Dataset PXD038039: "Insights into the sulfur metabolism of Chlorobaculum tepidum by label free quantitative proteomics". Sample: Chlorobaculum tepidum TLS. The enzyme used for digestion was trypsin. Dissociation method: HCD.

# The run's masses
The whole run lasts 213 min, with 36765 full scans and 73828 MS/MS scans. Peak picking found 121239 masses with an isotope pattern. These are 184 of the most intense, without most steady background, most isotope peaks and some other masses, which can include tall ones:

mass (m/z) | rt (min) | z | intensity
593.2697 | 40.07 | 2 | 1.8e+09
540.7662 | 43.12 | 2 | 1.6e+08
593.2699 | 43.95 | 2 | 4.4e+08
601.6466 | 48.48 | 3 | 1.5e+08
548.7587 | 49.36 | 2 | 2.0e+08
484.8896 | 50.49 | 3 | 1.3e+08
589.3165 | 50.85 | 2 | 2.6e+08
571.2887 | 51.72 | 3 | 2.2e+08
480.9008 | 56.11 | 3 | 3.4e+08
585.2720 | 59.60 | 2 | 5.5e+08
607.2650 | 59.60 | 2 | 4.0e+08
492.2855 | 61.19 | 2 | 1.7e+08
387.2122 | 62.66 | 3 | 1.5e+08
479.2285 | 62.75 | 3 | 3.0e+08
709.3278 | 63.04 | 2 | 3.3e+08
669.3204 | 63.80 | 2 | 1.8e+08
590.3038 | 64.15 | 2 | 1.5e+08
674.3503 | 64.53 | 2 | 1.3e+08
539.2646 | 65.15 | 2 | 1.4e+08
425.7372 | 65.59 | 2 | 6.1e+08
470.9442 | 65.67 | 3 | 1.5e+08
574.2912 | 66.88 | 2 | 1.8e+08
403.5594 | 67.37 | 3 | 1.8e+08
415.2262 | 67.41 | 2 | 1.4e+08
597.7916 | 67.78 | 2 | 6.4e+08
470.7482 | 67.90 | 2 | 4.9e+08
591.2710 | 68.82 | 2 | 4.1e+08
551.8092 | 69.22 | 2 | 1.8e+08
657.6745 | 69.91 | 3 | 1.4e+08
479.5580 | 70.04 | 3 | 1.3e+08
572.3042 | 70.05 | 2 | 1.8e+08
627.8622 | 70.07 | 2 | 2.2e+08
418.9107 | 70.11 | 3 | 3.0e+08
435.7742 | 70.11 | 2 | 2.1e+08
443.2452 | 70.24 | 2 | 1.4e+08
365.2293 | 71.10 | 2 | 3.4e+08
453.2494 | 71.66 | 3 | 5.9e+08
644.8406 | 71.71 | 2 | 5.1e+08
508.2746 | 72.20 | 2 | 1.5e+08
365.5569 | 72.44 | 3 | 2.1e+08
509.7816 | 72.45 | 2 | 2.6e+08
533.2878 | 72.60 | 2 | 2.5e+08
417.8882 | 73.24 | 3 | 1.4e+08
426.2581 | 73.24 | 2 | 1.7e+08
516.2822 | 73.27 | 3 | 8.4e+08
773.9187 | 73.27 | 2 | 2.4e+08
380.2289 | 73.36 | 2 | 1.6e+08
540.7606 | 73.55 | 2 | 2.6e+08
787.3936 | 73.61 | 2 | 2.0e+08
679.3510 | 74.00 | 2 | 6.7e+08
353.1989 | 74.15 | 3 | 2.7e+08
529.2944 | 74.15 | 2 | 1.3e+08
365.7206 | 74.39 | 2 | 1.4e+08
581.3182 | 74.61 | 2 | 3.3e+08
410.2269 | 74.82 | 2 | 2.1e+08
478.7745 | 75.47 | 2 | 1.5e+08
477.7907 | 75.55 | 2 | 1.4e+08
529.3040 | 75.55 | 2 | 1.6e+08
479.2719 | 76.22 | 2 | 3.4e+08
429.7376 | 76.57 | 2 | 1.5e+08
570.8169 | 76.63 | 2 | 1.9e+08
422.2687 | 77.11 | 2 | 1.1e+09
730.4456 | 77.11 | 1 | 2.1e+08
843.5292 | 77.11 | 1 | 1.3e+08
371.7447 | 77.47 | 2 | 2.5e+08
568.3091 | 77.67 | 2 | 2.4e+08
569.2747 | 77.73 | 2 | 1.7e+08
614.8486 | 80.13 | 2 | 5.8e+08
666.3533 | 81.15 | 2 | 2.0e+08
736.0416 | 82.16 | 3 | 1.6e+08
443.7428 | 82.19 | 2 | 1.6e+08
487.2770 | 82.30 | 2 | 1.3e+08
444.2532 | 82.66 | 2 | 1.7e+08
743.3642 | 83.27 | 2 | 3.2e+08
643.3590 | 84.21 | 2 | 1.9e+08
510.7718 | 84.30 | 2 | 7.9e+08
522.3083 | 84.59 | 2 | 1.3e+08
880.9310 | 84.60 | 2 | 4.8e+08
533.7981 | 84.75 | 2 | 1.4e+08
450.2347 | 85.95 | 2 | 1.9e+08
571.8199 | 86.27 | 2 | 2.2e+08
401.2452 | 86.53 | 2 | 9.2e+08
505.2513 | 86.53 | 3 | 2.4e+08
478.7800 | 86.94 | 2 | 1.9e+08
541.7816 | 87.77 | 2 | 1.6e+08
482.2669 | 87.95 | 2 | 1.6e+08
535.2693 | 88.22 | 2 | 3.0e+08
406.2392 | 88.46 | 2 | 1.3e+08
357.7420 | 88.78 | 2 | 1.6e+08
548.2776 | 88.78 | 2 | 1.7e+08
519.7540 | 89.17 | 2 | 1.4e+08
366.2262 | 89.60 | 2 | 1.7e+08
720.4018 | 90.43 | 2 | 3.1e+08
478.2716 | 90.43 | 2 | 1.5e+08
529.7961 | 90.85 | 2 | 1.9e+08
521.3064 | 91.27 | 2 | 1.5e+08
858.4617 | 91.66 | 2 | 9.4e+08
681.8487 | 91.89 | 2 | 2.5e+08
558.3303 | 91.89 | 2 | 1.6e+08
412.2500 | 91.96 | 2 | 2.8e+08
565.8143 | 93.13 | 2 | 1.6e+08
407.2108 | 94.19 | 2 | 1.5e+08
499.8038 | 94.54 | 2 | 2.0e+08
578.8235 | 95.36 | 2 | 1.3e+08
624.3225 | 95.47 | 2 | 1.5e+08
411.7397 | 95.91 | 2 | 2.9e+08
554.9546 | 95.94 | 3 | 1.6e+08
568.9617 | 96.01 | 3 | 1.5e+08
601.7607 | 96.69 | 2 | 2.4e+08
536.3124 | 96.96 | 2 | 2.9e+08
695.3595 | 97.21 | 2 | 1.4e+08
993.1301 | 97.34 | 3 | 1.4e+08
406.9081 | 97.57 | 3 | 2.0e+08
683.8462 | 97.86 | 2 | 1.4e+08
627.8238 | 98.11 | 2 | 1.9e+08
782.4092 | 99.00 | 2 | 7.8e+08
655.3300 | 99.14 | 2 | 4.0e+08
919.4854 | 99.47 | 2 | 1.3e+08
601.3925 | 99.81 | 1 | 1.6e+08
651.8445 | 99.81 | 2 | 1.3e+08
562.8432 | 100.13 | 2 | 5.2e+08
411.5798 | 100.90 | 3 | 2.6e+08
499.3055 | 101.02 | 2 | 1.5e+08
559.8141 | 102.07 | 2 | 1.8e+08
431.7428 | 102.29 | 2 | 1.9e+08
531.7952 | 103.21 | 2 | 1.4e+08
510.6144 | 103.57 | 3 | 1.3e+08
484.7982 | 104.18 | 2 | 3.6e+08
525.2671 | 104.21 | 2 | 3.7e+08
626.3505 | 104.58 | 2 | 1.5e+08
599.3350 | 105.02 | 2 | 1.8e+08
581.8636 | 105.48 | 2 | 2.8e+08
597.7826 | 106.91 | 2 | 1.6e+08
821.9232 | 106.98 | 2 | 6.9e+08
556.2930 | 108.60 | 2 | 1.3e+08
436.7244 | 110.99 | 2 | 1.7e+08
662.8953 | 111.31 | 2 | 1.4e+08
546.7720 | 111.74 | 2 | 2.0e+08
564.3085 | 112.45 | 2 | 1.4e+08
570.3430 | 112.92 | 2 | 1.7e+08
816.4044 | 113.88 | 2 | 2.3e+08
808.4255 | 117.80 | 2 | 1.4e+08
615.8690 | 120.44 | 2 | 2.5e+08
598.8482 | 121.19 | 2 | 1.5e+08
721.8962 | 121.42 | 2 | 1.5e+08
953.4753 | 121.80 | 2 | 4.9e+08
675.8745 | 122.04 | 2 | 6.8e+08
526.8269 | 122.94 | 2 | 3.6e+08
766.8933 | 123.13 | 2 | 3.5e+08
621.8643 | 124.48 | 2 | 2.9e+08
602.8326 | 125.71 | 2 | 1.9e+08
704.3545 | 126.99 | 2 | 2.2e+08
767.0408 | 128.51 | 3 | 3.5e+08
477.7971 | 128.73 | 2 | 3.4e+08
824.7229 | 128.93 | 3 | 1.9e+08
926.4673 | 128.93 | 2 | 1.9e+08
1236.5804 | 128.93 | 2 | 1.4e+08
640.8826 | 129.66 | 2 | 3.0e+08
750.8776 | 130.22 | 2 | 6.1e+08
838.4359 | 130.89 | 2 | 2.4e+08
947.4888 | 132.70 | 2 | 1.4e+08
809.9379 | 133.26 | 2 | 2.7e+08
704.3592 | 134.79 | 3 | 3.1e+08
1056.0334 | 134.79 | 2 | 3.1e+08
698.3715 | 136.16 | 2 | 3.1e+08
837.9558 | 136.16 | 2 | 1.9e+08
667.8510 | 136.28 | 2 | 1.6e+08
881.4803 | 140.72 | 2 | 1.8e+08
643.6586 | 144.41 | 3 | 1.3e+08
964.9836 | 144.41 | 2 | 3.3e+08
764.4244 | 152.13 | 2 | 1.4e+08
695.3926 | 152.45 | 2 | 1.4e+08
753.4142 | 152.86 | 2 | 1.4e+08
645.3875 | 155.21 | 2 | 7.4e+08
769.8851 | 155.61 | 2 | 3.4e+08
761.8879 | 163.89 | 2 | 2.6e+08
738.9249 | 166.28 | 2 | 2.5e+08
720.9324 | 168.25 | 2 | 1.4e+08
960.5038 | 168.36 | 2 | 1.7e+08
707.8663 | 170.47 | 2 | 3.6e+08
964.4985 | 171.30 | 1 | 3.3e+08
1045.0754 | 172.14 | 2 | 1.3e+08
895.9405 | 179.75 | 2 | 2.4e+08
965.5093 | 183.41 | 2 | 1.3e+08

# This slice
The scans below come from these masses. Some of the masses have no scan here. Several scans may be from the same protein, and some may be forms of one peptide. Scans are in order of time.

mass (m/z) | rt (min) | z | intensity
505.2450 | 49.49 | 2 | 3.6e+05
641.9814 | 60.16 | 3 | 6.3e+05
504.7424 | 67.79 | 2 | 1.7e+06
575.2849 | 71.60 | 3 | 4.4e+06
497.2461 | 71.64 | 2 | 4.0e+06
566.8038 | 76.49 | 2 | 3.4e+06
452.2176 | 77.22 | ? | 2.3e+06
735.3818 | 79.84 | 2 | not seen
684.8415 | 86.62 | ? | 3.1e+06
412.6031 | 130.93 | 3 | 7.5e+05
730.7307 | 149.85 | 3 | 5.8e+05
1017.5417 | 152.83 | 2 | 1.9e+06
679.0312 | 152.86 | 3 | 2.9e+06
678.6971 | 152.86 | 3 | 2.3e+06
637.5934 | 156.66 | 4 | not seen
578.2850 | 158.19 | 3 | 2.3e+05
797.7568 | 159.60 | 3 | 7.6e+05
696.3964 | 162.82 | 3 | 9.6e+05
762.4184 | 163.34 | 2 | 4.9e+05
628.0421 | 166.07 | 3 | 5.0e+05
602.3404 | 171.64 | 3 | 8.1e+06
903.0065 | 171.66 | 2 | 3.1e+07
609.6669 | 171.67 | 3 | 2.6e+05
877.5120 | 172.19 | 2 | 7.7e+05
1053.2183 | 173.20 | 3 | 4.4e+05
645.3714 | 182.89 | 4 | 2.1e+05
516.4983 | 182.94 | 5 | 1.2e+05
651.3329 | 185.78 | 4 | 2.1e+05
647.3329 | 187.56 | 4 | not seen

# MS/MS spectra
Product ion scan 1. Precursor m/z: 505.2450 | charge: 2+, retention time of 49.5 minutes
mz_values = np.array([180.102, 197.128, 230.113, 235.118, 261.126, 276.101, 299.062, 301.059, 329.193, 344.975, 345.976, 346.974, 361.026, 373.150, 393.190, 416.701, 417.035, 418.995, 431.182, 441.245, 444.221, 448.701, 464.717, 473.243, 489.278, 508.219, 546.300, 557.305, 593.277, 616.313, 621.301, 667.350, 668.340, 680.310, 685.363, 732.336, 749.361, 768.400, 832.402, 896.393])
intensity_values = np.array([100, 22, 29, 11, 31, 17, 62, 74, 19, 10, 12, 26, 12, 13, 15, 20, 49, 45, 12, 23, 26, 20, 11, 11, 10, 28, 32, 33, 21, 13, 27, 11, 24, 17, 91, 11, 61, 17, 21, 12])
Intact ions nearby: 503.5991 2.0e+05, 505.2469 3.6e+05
Candidates, best first:
1) IM[+15.9949]QLDAM[+15.9949]R (prob. 0.99)
From: Ribulose-phosphate 3-epimerase (rpe, Q8KBW2)
Peak annotations: b2-64 = 197.128, b2 = 261.126, y3-64 = 329.193, y3 = 393.190, y7-64^2 = 416.701, y4-64 = 444.221, y7^2 = 448.701, prec-64^2 = 473.243, y4 = 508.219, y5-64 = 557.305, y5 = 621.301, y6-64 = 685.363, y6-17 = 732.336, y6 = 749.361, y7-64 = 832.402, y7 = 896.393

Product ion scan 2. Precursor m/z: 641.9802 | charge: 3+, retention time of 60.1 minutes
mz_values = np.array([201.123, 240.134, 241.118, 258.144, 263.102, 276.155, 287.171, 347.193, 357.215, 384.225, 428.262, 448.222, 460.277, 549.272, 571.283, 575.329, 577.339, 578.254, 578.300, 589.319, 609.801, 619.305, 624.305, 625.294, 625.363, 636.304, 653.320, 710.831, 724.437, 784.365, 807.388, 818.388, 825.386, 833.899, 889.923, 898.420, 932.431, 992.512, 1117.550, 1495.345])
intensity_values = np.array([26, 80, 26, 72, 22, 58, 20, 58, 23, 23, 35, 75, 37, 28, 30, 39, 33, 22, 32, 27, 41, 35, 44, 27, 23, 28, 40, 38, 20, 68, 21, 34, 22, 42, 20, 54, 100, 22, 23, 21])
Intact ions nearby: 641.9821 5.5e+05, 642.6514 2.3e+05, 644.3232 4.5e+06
Candidates, best first:
1) KEVFDTSGKNNDELAEK (prob. 0.99)
From: Carotenoid phi-ring synthase (crtU, Q8KFK3)
Peak annotations: b2-18 = 240.134, b2-17 = 241.118, b2 = 258.144, FD internal = 263.102, y2 = 276.155, y3 = 347.193, b3 = 357.215, y4 = 460.277, y5 = 589.319, b5 = 619.305, prec-17^3 = 636.304, y12^2 = 653.320, y13^2 = 710.831, y14^2 = 784.365, b7 = 807.388, y7 = 818.388, y15-17^2 = 825.386, y15^2 = 833.899, y16^2 = 898.420, y8 = 932.431, b9 = 992.512, y10 = 1117.550

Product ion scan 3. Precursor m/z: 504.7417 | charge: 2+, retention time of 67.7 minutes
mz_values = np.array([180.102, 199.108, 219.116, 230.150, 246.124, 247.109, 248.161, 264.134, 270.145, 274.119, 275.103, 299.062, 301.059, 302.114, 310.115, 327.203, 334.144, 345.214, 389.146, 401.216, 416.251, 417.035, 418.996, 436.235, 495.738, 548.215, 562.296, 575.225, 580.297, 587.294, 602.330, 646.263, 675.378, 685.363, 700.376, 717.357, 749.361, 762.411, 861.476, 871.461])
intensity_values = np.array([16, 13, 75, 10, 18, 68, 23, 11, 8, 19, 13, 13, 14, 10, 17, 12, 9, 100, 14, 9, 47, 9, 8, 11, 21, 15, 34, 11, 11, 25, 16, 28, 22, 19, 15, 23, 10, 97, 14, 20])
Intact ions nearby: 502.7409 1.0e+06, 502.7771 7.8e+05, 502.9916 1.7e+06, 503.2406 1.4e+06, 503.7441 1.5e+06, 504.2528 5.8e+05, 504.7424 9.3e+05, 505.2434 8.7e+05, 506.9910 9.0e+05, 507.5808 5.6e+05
Candidates, best first:
1) QYDWAPTK (prob. 0.99)
From: Lysophospholipase L2, putative (CT2271, Q8KA96)
Peak annotations: y2-18 = 230.150, y2 = 248.161, a2 = 264.134, APT internal = 270.145, b2-18 = 274.119, b2-17 = 275.103, y3-18 = 327.203, y3 = 345.214, b3-18 = 389.146, y4 = 416.251, prec-18^2 = 495.738, b4-18 = 575.225, y5 = 602.330, b5-18 = 646.263, y6 = 717.357
Another precursor seems to contribute: M[+15.9949]VSISNVSR, charge 2, m/z 504.76; its peaks: b3 = 334.144, y5 = 562.296, y6 = 675.378, y7 = 762.411, y8 = 861.476

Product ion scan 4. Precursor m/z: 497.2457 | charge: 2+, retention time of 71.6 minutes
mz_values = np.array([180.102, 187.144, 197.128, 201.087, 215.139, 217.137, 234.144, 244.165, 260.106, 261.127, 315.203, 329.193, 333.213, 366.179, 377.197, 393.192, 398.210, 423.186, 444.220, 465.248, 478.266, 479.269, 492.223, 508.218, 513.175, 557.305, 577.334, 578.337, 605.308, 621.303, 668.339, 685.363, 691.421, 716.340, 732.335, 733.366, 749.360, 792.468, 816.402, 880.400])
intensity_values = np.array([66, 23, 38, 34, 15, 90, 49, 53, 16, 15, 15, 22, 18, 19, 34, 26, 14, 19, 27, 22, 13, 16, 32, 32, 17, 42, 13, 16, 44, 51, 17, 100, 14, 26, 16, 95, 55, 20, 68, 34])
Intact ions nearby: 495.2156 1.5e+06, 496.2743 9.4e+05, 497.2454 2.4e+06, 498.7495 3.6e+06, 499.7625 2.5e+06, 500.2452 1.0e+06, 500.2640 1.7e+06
Compared with scan 1, the neutral mass is about 16.00 Da lighter. The peaks in common include that scan's b2. Moved by the same mass: scan 1's y3 to 377.197, y4 to 492.223, y5 to 605.308, y6 to 733.366, y7 to 880.400.
Candidates, best first:
1) IM[+15.9949]QLDAMR (prob. 0.80)
2) IMQLDAM[+15.9949]R (prob. 0.20)
Too few site-determining ions to place the modification firmly.
From: Ribulose-phosphate 3-epimerase (rpe, Q8KBW2)
Peak annotations (best match): b2-64 = 197.128, b2 = 261.127, y3 = 377.197, prec-64^2 = 465.248, y4 = 492.223, y5 = 605.308, y6-17 = 716.340, y6 = 733.366, y7-64 = 816.402, y7 = 880.400

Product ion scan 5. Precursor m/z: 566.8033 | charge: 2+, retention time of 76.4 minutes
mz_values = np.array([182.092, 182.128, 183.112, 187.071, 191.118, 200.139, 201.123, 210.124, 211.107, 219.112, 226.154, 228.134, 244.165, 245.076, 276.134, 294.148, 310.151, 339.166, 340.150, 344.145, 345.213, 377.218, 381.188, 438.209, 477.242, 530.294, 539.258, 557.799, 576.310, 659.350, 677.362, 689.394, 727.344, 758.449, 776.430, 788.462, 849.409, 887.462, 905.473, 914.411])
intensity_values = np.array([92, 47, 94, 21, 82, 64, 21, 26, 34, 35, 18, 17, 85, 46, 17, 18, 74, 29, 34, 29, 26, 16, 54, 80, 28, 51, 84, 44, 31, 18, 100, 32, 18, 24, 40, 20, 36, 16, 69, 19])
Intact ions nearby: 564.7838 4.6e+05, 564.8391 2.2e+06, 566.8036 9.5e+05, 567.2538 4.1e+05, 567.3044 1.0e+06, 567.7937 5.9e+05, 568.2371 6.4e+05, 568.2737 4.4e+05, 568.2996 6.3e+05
Candidates, best first:
1) QVEVFGQTPK (prob. 0.99)
From: Carotenoid phi-ring synthase (crtU, Q8KFK3)
Peak annotations: a2 = 200.139, b2-18 = 210.124, b2-17 = 211.107, y2-18 = 226.154, b2 = 228.134, y2 = 244.165, b3-18 = 339.166, b3-17 = 340.150, y3 = 345.213, y5 = 530.294, prec-18^2 = 557.799, y6-18 = 659.350, y6 = 677.362, y7 = 776.430, y8-18 = 887.462, y8 = 905.473

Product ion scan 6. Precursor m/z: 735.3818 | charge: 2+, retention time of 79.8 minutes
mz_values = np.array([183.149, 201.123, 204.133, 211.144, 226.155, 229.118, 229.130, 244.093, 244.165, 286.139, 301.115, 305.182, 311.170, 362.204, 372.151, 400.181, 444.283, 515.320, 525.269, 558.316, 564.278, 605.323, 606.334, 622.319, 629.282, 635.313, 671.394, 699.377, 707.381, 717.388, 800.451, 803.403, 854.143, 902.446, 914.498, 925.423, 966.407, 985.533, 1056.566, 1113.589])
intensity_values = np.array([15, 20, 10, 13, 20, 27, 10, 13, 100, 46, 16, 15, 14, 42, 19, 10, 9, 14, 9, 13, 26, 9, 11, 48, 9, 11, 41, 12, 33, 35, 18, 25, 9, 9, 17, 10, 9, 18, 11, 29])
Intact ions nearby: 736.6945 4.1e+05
Candidates, best first:
1) LDGAGAANGEVASIPK (prob. 0.99)
From: Carotenoid phi-ring synthase (crtU, Q8KFK3)
Peak annotations: a2 = 201.123, y2-18 = 226.155, b2 = 229.118, DGA internal = 244.093, y2 = 244.165, b3 = 286.139, NGE internal = 301.115, ANGE internal = 372.151, NGEV internal = 400.181, y4 = 444.283, y5 = 515.320, y8 = 800.451, y9 = 914.498, y10 = 985.533, y11 = 1056.566, y12 = 1113.589

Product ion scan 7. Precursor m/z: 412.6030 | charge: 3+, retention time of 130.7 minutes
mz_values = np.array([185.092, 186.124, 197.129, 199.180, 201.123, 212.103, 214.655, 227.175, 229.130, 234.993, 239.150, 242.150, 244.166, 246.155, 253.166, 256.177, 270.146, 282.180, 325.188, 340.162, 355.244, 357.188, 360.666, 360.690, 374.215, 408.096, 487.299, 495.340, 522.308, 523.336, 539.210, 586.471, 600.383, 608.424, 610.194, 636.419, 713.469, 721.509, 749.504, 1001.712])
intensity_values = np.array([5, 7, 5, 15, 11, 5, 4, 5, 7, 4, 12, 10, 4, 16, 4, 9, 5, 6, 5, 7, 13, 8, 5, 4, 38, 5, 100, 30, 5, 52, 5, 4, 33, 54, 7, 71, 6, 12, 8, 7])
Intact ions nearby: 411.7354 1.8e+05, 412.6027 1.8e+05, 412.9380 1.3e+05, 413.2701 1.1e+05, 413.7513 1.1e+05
Candidates, best first:
1) VRVPALILQAR (prob. 0.99)
From: Lysophospholipase L2, putative (CT2271, Q8KA96)
Peak annotations: VP internal = 197.129, LI-28 internal = 199.180, LI internal = 227.175, y2-17 = 229.130, b2-17 = 239.150, LQ internal = 242.150, y2 = 246.155, b5-18^2 = 253.166, b2 = 256.177, PAL internal = 282.180, b3 = 355.244, y3-17 = 357.188, y3 = 374.215, y4 = 487.299, a5 = 495.340, b5 = 523.336, y5 = 600.383, a6 = 608.424, b6 = 636.419, y6 = 713.469, a7 = 721.509, b7 = 749.504

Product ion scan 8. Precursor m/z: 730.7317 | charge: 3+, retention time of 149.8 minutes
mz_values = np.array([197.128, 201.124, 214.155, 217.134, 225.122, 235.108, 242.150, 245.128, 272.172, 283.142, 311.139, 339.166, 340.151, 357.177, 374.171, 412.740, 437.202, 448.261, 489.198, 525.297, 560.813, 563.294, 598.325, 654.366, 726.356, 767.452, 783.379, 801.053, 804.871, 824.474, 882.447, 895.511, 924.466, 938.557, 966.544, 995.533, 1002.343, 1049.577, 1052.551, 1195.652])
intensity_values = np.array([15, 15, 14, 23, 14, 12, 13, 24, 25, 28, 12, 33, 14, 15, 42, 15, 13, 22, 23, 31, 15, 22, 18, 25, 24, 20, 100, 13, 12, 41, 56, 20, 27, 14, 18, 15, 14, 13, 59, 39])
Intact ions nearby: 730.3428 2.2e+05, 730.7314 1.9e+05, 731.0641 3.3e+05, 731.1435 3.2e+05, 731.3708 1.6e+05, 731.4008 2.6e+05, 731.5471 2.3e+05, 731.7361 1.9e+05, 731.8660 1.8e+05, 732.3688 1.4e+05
Candidates, best first:
1) RAGIGAGALGAATAGLVGYYQPR (prob. 0.99)
From: Carotenoid phi-ring synthase (crtU, Q8KFK3)
Peak annotations: AGI internal = 242.150, y2 = 272.172, b10^2 = 412.740, b11^2 = 448.261, b13-18^2 = 525.297, b14-18^2 = 560.813, y4 = 563.294, b15^2 = 598.325, b8 = 654.366, y5 = 726.356, b9 = 767.452, y6 = 783.379, b10 = 824.474, y7 = 882.447, b11 = 895.511, a12 = 938.557, b12 = 966.544, y8 = 995.533, b13-18 = 1049.577, y9 = 1052.551, b15 = 1195.652

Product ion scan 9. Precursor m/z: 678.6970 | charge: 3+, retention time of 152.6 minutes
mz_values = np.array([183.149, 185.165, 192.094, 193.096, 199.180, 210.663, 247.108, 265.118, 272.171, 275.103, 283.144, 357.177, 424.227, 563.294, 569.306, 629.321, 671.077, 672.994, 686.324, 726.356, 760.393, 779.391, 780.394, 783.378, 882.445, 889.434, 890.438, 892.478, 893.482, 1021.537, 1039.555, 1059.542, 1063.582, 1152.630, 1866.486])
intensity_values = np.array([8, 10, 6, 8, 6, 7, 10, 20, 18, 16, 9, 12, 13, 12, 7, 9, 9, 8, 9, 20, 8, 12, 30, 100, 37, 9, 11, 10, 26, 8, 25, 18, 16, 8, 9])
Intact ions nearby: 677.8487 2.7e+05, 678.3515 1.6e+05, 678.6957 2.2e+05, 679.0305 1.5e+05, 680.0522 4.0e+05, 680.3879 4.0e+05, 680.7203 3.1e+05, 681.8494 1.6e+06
Against scan 8, the neutral mass is about 156.10 Da lighter. Shared peaks include scan 8's y2, y4, y5, y6 and y7. Moved by the same mass: scan 8's b15 to 1039.555 (b14 here).
Candidates, best first:
1) AGIGAGALGAATAGLVGYYQPR (prob. 0.90)
From: Carotenoid phi-ring synthase (crtU, Q8KFK3)
Peak annotations: y2 = 272.171, y4 = 563.294, y5 = 726.356, y15-17^2 = 760.393, y6 = 783.378, y7 = 882.445, b12-18 = 893.482, b14-18 = 1021.537, b14 = 1039.555, b15 = 1152.630

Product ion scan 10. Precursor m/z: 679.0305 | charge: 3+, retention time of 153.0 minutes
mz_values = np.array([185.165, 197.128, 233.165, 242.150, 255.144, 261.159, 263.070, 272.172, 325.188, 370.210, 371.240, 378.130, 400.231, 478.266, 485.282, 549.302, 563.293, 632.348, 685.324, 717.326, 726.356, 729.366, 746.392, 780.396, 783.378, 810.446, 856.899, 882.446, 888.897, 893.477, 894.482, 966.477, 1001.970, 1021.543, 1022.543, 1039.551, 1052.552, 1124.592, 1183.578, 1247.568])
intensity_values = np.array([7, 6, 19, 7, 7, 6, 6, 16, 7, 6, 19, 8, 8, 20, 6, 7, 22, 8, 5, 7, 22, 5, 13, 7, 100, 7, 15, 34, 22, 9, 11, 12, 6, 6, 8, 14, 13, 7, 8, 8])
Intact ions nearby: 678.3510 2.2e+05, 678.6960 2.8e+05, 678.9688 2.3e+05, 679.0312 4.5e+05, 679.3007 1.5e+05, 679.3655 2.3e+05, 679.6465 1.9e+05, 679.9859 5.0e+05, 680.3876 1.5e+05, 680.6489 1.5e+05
Candidates, best first:
1) AGIGAGALGAATAGLVGYYQPR as its M+1 isotope (prob. 0.99)
From: Carotenoid phi-ring synthase (crtU, Q8KFK3)
Peak annotations: b3 = 242.150, y2-17 = 255.144, y2 = 272.172, b5 = 370.210, y3 = 400.231, y4 = 563.293, y5 = 726.356, y6 = 783.378, b11 = 810.446, y7 = 882.446, b12-18 = 893.477, b12-18 M+1 = 894.482, b14-18 = 1021.543, b14-18 M+1 = 1022.543, b14 = 1039.551, y9 = 1052.552

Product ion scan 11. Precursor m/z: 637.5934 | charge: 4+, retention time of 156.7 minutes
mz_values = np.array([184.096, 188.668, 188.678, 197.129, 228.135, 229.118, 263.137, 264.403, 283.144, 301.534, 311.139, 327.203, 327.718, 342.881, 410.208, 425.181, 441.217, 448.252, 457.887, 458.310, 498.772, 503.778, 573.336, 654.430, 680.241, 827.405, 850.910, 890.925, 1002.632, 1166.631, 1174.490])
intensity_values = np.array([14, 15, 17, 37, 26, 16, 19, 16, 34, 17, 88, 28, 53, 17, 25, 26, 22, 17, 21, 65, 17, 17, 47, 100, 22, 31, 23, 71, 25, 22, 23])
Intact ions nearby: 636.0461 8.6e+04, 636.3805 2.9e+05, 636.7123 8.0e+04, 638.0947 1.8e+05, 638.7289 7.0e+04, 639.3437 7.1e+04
Candidates, best first:
1) REVPVTGWLQHM[+15.9949]SDAGIPVLVAR (prob. 0.60)
2) other (prob. 0.40)
From: Carotenoid phi-ring synthase (crtU, Q8KFK3), if the peptide is right
Peak annotations: y6^2 = 327.718, y4 = 458.310, y6 = 654.430, b16^2 = 890.925, b10 = 1166.631

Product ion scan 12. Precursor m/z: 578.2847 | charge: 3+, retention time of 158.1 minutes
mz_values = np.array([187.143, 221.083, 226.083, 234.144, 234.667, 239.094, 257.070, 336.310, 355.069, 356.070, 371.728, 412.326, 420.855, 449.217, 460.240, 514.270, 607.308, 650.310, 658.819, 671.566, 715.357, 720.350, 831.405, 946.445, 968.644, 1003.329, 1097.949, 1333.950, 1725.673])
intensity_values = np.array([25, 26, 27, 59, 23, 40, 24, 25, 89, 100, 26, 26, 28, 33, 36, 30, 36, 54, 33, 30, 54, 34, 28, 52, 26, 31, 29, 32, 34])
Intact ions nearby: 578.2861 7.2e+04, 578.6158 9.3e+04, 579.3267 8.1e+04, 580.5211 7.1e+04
Candidates, best first:
1) ATMLQELHAMFPESK (prob. 0.99)
From: Carotenoid phi-ring synthase (crtU, Q8KFK3)
Peak annotations: y2 = 234.144, y4 = 460.240, y5 = 607.308, y11-17^2 = 650.310, y11^2 = 658.819, y12^2 = 715.357, y14^2 = 831.405, y8 = 946.445

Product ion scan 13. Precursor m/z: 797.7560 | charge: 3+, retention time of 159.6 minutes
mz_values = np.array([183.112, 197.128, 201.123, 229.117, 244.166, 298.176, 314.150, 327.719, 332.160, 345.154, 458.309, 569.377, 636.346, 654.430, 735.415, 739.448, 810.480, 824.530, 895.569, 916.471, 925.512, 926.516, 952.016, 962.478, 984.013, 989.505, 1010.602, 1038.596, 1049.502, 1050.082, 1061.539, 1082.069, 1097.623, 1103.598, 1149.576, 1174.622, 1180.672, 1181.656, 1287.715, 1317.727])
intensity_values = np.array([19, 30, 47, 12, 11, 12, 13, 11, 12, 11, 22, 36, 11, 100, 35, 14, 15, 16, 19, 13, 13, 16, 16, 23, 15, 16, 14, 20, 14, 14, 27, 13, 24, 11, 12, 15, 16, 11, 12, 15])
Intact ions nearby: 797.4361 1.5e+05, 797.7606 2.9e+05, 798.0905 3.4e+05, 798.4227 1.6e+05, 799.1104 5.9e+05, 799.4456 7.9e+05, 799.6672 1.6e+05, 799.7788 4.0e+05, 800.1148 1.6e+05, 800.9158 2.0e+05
Candidates, best first:
1) EVPVTGWLQHM[+15.9949]SDAGIPVLVAR (prob. 0.90)
From: Carotenoid phi-ring synthase (crtU, Q8KFK3)
Peak annotations: a2 = 201.123, b2 = 229.117, a3 = 298.176, y6^2 = 327.719, TGW internal = 345.154, y4 = 458.309, y6 = 654.430, y8 = 824.530, y9 = 895.569, y18-64^2 = 952.016, y18^2 = 984.013, y10 = 1010.602, y20^2 = 1082.069, y11 = 1097.623, y12-64 = 1180.672, y13-64 = 1317.727
Another precursor seems to contribute: GITNLHVPNDIIIDASM[+15.9949]PVVVR, charge 3, m/z 797.10; its peaks: y5 = 569.377, b6 = 636.346, b7 = 735.415, y9 = 989.505, b10 = 1061.539, b11 = 1174.622

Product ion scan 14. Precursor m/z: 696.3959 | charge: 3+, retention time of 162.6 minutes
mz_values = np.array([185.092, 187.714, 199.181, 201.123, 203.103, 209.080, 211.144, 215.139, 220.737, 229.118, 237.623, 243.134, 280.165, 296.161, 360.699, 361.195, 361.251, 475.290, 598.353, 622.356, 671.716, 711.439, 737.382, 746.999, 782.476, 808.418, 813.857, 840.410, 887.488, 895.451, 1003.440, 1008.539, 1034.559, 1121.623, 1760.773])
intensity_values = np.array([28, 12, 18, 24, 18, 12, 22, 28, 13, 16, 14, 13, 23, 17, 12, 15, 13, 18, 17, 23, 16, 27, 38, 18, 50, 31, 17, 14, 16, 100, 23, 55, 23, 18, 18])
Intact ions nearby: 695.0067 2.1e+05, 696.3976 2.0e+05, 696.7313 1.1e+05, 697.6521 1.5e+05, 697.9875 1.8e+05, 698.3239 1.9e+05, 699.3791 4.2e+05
Candidates, best first:
1) PGKTTLLAPSILSADFTNLK (prob. 0.99)
From: Ribulose-phosphate 3-epimerase (rpe, Q8KBW2)
Peak annotations: PS internal = 185.092, SI internal = 201.123, TT internal = 203.103, TL internal = 215.139, y4 = 475.290, b6 = 598.353, y5 = 622.356, b7 = 711.439, y6 = 737.382, b8 = 782.476, y7 = 808.418, y8 = 895.451, y9 = 1008.539, y10 = 1121.623

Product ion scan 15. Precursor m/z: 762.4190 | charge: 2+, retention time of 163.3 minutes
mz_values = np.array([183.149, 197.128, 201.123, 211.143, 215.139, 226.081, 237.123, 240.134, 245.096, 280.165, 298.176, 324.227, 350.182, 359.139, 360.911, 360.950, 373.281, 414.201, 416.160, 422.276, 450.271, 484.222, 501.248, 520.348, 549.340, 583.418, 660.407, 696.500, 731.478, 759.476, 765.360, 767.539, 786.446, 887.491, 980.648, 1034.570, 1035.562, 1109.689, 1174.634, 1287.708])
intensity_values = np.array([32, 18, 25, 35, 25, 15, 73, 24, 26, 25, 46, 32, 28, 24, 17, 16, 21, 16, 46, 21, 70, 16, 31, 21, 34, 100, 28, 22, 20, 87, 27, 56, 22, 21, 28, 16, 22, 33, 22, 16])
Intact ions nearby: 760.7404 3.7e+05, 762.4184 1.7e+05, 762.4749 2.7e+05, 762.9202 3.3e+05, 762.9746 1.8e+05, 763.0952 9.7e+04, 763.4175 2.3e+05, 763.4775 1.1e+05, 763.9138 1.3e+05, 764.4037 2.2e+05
Candidates, best first:
1) [-17.0265]-QKPLPIVPM[+15.9949]NGIFA (prob. 0.90)
From: Carotenoid phi-ring synthase (crtU, Q8KFK3)
Peak annotations: y2 = 237.123, b2 = 240.134, LPI internal = 324.227, PM[+15.9949]N internal = 359.139, PM[+15.9949]NG internal = 416.160, a4 = 422.276, b4 = 450.271, PLPIV internal = 520.348, b6 = 660.407, a7 = 731.478, b7 = 759.476, y7 = 765.360, b11 = 1174.634, b12 = 1287.708
Another precursor seems to contribute: LTTVENVAIPLILK, charge 2, m/z 762.47; its peaks: b2 = 215.139, y3 = 373.281, y5 = 583.418, y6 = 696.500, y7 = 767.539, y9 = 980.648, y10 = 1109.689

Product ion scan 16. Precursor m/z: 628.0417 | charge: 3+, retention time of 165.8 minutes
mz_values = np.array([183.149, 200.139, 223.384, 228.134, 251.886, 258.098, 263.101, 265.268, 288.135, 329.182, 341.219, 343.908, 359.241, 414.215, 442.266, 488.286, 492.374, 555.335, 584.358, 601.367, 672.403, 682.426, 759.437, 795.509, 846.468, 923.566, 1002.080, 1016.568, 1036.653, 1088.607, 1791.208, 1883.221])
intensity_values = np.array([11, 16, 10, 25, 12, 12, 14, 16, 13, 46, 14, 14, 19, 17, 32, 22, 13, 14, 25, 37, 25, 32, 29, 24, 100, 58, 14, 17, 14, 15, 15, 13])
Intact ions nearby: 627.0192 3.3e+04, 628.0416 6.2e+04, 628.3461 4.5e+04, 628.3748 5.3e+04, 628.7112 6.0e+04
Candidates, best first:
1) KAVVIGGGLAGISSALELAR (prob. 0.99)
From: Carotenoid phi-ring synthase (crtU, Q8KFK3)
Peak annotations: b2 = 200.139, IGG internal = 228.134, AGIS internal = 329.182, y3 = 359.241, y4 = 488.286, y5 = 601.367, y6 = 672.403, b8 = 682.426, y7 = 759.437, b9 = 795.509, y8 = 846.468, b11 = 923.566, y10 = 1016.568, b12 = 1036.653

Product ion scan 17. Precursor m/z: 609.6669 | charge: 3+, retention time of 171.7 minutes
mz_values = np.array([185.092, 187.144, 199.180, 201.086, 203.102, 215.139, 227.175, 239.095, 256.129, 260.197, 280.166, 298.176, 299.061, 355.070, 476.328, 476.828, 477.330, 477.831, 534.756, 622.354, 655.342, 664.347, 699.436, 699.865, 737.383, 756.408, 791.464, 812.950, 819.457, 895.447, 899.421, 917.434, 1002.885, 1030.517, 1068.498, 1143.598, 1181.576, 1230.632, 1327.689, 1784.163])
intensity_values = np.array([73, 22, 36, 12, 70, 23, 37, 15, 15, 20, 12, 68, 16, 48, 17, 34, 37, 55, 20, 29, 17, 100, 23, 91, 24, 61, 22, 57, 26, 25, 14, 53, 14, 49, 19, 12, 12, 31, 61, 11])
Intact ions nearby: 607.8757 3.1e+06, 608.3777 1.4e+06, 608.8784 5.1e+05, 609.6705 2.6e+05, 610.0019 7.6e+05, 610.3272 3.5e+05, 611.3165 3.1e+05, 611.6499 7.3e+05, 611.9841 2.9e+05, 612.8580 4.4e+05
Candidates, best first:
1) TTLLAPSILSADFTNLK, carrying a sodium ion in place of a proton (+21.982 Da) at an undetermined site (prob. 0.90)
From: Ribulose-phosphate 3-epimerase (rpe, Q8KBW2)
Peak annotations: b2-18 = 185.092, TL-28 internal = 187.144, LL-28 internal = 199.180, b2 = 203.102, TL internal = 215.139, LL internal = 227.175, APS internal = 256.129, y2 = 260.197, b3-18 = 298.176, y5 = 622.354, y12-18^2 = 655.342, y12^2 = 664.347, y13^2 = 699.865, y14^2 = 756.408, y15^2 = 812.950, y8-18 = 899.421, y8 = 917.434, y9 = 1030.517, y10 = 1143.598, y11 = 1230.632, y12 = 1327.689

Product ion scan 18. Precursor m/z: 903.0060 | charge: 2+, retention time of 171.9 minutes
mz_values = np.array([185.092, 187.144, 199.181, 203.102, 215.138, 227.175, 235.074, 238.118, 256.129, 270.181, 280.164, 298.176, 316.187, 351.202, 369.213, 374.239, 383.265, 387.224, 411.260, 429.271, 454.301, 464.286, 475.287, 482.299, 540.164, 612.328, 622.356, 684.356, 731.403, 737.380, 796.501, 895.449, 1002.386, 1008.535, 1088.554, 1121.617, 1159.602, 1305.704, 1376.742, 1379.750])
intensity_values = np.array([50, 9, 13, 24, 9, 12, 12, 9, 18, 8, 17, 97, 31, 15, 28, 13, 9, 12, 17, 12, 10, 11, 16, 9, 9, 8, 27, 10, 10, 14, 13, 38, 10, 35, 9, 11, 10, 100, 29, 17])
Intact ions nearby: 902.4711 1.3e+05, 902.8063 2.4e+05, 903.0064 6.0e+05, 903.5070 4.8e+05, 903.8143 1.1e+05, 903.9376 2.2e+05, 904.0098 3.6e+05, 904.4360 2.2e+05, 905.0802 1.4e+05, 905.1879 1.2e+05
Against scan 17, the neutral mass is about 21.98 Da lighter. Recurring here: that scan's b2 and y5. Moved by the same mass: scan 17's y8 to 895.449, y9 to 1008.535, y10 to 1121.617, y12 to 1305.704.
Candidates, best first:
1) TTLLAPSILSADFTNLK (prob. 0.99)
From: Ribulose-phosphate 3-epimerase (rpe, Q8KBW2)
Peak annotations: b2-18 = 185.092, TL-28 internal = 187.144, LL-28 internal = 199.181, b2 = 203.102, TL internal = 215.138, LL internal = 227.175, APS-18 internal = 238.118, APS internal = 256.129, b3-18 = 298.176, b3 = 316.187, LAPS internal = 369.213, y3 = 374.239, b4-18 = 411.260, b4 = 429.271, y4 = 475.287, b5-18 = 482.299, y5 = 622.356, y6 = 737.380, y8 = 895.449, y9 = 1008.535, y10 = 1121.617, y12 = 1305.704, y13 = 1376.742

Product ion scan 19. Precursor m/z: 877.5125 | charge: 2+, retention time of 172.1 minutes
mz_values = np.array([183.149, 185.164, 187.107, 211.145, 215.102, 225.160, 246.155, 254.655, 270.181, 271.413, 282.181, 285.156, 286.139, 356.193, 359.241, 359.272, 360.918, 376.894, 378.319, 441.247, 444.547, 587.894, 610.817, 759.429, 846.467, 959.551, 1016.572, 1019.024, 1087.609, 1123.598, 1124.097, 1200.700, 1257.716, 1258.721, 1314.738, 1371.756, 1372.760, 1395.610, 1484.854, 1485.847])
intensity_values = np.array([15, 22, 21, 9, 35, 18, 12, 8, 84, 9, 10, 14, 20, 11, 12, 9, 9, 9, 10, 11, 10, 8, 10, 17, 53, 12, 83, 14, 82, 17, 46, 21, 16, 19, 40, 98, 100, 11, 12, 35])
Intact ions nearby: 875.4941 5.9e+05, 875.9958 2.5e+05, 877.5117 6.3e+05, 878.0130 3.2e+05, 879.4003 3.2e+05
Compared with scan 16, the neutral mass is about 128.09 Da lighter. Shared peaks include scan 16's y3, y7, y8 and y10.
Candidates, best first:
1) AVVIGGGLAGISSALELAR (prob. 0.99)
From: Carotenoid phi-ring synthase (crtU, Q8KFK3)
Peak annotations: y2 = 246.155, b3 = 270.181, IGGG internal = 285.156, y3 = 359.241, y7 = 759.429, y8 = 846.467, y9 = 959.551, y10 = 1016.572, y11 = 1087.609, y12 = 1200.700, y13 = 1257.716, y13 M+1 = 1258.721, y14 = 1314.738, y15 = 1371.756, y15 M+1 = 1372.760, y16 = 1484.854

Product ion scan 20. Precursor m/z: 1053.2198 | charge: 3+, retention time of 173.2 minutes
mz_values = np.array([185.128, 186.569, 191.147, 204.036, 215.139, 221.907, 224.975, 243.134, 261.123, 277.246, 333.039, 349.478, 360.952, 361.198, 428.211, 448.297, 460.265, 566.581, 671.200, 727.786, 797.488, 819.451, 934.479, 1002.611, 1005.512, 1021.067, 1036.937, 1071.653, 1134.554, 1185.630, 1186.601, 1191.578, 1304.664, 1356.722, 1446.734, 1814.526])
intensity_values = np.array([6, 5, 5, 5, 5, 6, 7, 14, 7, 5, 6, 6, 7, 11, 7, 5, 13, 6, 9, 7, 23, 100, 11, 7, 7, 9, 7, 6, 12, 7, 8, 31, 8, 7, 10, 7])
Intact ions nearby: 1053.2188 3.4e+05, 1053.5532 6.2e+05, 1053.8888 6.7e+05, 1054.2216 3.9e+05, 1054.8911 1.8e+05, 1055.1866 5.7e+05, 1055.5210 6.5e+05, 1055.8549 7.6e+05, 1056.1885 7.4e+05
Candidates, best first:
1) ELIALTRPGNSGFAGQVAALGEADPYVVWR (prob. 0.90)
From: Carotenoid phi-ring synthase (crtU, Q8KFK3)
Peak annotations: IA internal = 185.128, a2 = 215.139, b2 = 243.134, PY internal = 261.123, y2 = 361.198, y3 = 460.265, b7 = 797.488, y6 = 819.451, y7 = 934.479, y8 = 1005.512, y9 = 1134.554, y10 = 1191.578, y11 = 1304.664, b13 = 1356.722, y13 = 1446.734

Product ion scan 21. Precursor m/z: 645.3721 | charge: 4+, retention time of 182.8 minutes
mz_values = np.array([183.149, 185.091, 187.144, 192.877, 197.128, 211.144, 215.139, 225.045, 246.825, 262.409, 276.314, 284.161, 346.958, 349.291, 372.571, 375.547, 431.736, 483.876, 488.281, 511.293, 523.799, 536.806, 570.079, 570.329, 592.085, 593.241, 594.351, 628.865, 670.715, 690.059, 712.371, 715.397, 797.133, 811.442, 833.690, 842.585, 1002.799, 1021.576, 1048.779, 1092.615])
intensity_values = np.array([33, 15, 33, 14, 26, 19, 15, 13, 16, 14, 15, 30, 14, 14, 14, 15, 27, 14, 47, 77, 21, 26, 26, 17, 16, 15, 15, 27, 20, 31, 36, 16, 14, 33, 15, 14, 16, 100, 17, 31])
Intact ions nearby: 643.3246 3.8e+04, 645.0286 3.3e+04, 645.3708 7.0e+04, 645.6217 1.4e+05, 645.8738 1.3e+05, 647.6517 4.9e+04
Candidates, best first:
1) LTSPLGPGRPLHFLAPLVSHVVDR (prob. 0.90)
From: Lysophospholipase L2, putative (CT2271, Q8KA96)
Peak annotations: PL-28 internal = 183.149, SP internal = 185.091, a2 = 187.144, b2-18 = 197.128, PL internal = 211.144, b2 = 215.139, b3-18 = 284.161, y4 = 488.281, y9^2 = 511.293, b11-17^2 = 536.806, y21^4 = 570.079, y21^4 M+1 = 570.329, y11-18^2 = 594.351, y18^3 = 670.715, y6 = 712.371, y7 = 811.442, y9 = 1021.576, y10 = 1092.615

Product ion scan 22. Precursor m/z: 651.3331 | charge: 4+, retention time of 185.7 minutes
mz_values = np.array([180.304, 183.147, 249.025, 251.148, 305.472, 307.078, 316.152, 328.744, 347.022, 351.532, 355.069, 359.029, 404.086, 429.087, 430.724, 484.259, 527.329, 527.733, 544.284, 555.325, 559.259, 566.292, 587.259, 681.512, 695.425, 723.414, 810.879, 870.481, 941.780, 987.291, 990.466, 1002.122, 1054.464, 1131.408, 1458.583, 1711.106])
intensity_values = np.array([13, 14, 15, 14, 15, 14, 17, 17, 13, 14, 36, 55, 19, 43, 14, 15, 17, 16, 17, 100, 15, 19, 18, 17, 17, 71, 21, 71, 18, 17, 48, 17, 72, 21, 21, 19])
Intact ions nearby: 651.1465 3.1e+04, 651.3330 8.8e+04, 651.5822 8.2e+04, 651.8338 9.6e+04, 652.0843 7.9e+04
Candidates, best first:
1) RGEVLPAFIDTVLHPFSDATM[+15.9949]NR (prob. 0.60)
2) other (prob. 0.40)
From: Carotenoid phi-ring synthase (crtU, Q8KFK3), if the peptide is right
Peak annotations: DTV internal = 316.152, a5 = 527.329, y9^2 = 527.733, y5-64 = 544.284, b5 = 555.325, y10-18^2 = 587.259, b7 = 723.414, b8 = 870.481, y9-64 = 990.466, y9 = 1054.464

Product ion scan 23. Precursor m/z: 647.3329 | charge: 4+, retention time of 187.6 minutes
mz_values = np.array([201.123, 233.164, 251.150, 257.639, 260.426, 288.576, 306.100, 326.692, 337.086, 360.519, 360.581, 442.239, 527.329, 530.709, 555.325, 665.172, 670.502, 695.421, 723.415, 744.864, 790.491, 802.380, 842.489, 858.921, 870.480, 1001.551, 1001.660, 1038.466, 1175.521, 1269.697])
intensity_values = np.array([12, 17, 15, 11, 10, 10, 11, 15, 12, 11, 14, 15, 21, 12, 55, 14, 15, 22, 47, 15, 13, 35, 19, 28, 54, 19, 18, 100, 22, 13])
Candidates, best first:
1) RGEVLPAFIDTVLHPFSDATMNR (prob. 0.90)
From: Carotenoid phi-ring synthase (crtU, Q8KFK3)
Peak annotations: TV internal = 201.123, LH internal = 251.150, b6^2 = 326.692, b4 = 442.239, a5 = 527.329, b5 = 555.325, a7 = 695.421, b7 = 723.415, y13^2 = 744.864, y14^2 = 802.380, a8 = 842.489, y15^2 = 858.921, b8 = 870.480, y9 = 1038.466, y10 = 1175.521

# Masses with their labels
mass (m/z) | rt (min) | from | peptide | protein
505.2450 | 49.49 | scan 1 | IM[+15.9949]QLDAM[+15.9949]R | rpe
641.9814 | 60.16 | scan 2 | KEVFDTSGKNNDELAEK | crtU
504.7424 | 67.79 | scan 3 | QYDWAPTK | Lysophospholipase L2, putative (Q8KA96)
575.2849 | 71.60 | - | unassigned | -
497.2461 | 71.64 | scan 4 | IM[+15.9949]QLDAMR (site uncertain) | rpe
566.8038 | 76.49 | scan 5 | QVEVFGQTPK | crtU
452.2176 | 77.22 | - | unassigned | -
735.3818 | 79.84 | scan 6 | LDGAGAANGEVASIPK | crtU
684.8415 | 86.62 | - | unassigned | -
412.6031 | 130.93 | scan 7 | VRVPALILQAR | Lysophospholipase L2, putative (Q8KA96)
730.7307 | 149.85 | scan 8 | RAGIGAGALGAATAGLVGYYQPR | crtU
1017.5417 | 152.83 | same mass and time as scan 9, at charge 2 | AGIGAGALGAATAGLVGYYQPR | crtU
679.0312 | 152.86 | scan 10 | AGIGAGALGAATAGLVGYYQPR as its M+1 isotope | crtU
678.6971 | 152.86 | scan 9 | AGIGAGALGAATAGLVGYYQPR | crtU
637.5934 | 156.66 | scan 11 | REVPVTGWLQHM[+15.9949]SDAGIPVLVAR (uncertain) | crtU, if the peptide is right
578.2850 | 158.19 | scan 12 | ATMLQELHAMFPESK | crtU
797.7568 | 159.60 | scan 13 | EVPVTGWLQHM[+15.9949]SDAGIPVLVAR | crtU
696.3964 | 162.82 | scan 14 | PGKTTLLAPSILSADFTNLK | rpe
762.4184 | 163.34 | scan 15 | [-17.0265]-QKPLPIVPM[+15.9949]NGIFA | crtU
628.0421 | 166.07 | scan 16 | KAVVIGGGLAGISSALELAR | crtU
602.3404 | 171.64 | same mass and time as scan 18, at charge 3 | TTLLAPSILSADFTNLK | rpe
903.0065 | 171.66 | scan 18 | TTLLAPSILSADFTNLK | rpe
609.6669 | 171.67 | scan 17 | TTLLAPSILSADFTNLK and a sodium ion in place of a proton (+21.982 Da), position not fixed by the fragments | rpe
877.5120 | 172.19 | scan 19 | AVVIGGGLAGISSALELAR | crtU
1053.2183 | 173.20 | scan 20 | ELIALTRPGNSGFAGQVAALGEADPYVVWR | crtU
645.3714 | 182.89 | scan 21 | LTSPLGPGRPLHFLAPLVSHVVDR | Lysophospholipase L2, putative (Q8KA96)
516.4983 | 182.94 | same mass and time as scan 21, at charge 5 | LTSPLGPGRPLHFLAPLVSHVVDR | Lysophospholipase L2, putative (Q8KA96)
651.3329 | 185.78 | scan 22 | RGEVLPAFIDTVLHPFSDATM[+15.9949]NR (uncertain) | crtU, if the peptide is right
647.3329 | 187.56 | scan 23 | RGEVLPAFIDTVLHPFSDATMNR | crtU

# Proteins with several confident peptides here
- Scans 1, 4, 14, 17 and 18: 3 peptides of Ribulose-phosphate 3-epimerase (rpe, Q8KBW2). These scans cover residues 2-21 and 159-166 of its 220 residues.
- Scans 2, 5, 6, 8, 9, 10, 12, 13, 15, 16, 19, 20 and 23: 12 peptides of Carotenoid phi-ring synthase (crtU, Q8KFK3). These scans cover residues 13-52, 58-77, 151-160, 217-239, 312-327, 329-350, 449-478, 546-560 and 634-647 of its 647 residues. Scans 11 and 22 may belong here too.
- Scans 3, 7 and 21: 3 peptides of Lysophospholipase L2, putative (CT2271, Q8KA96). These scans cover residues 121-144, 162-169 and 188-198 of its 265 residues.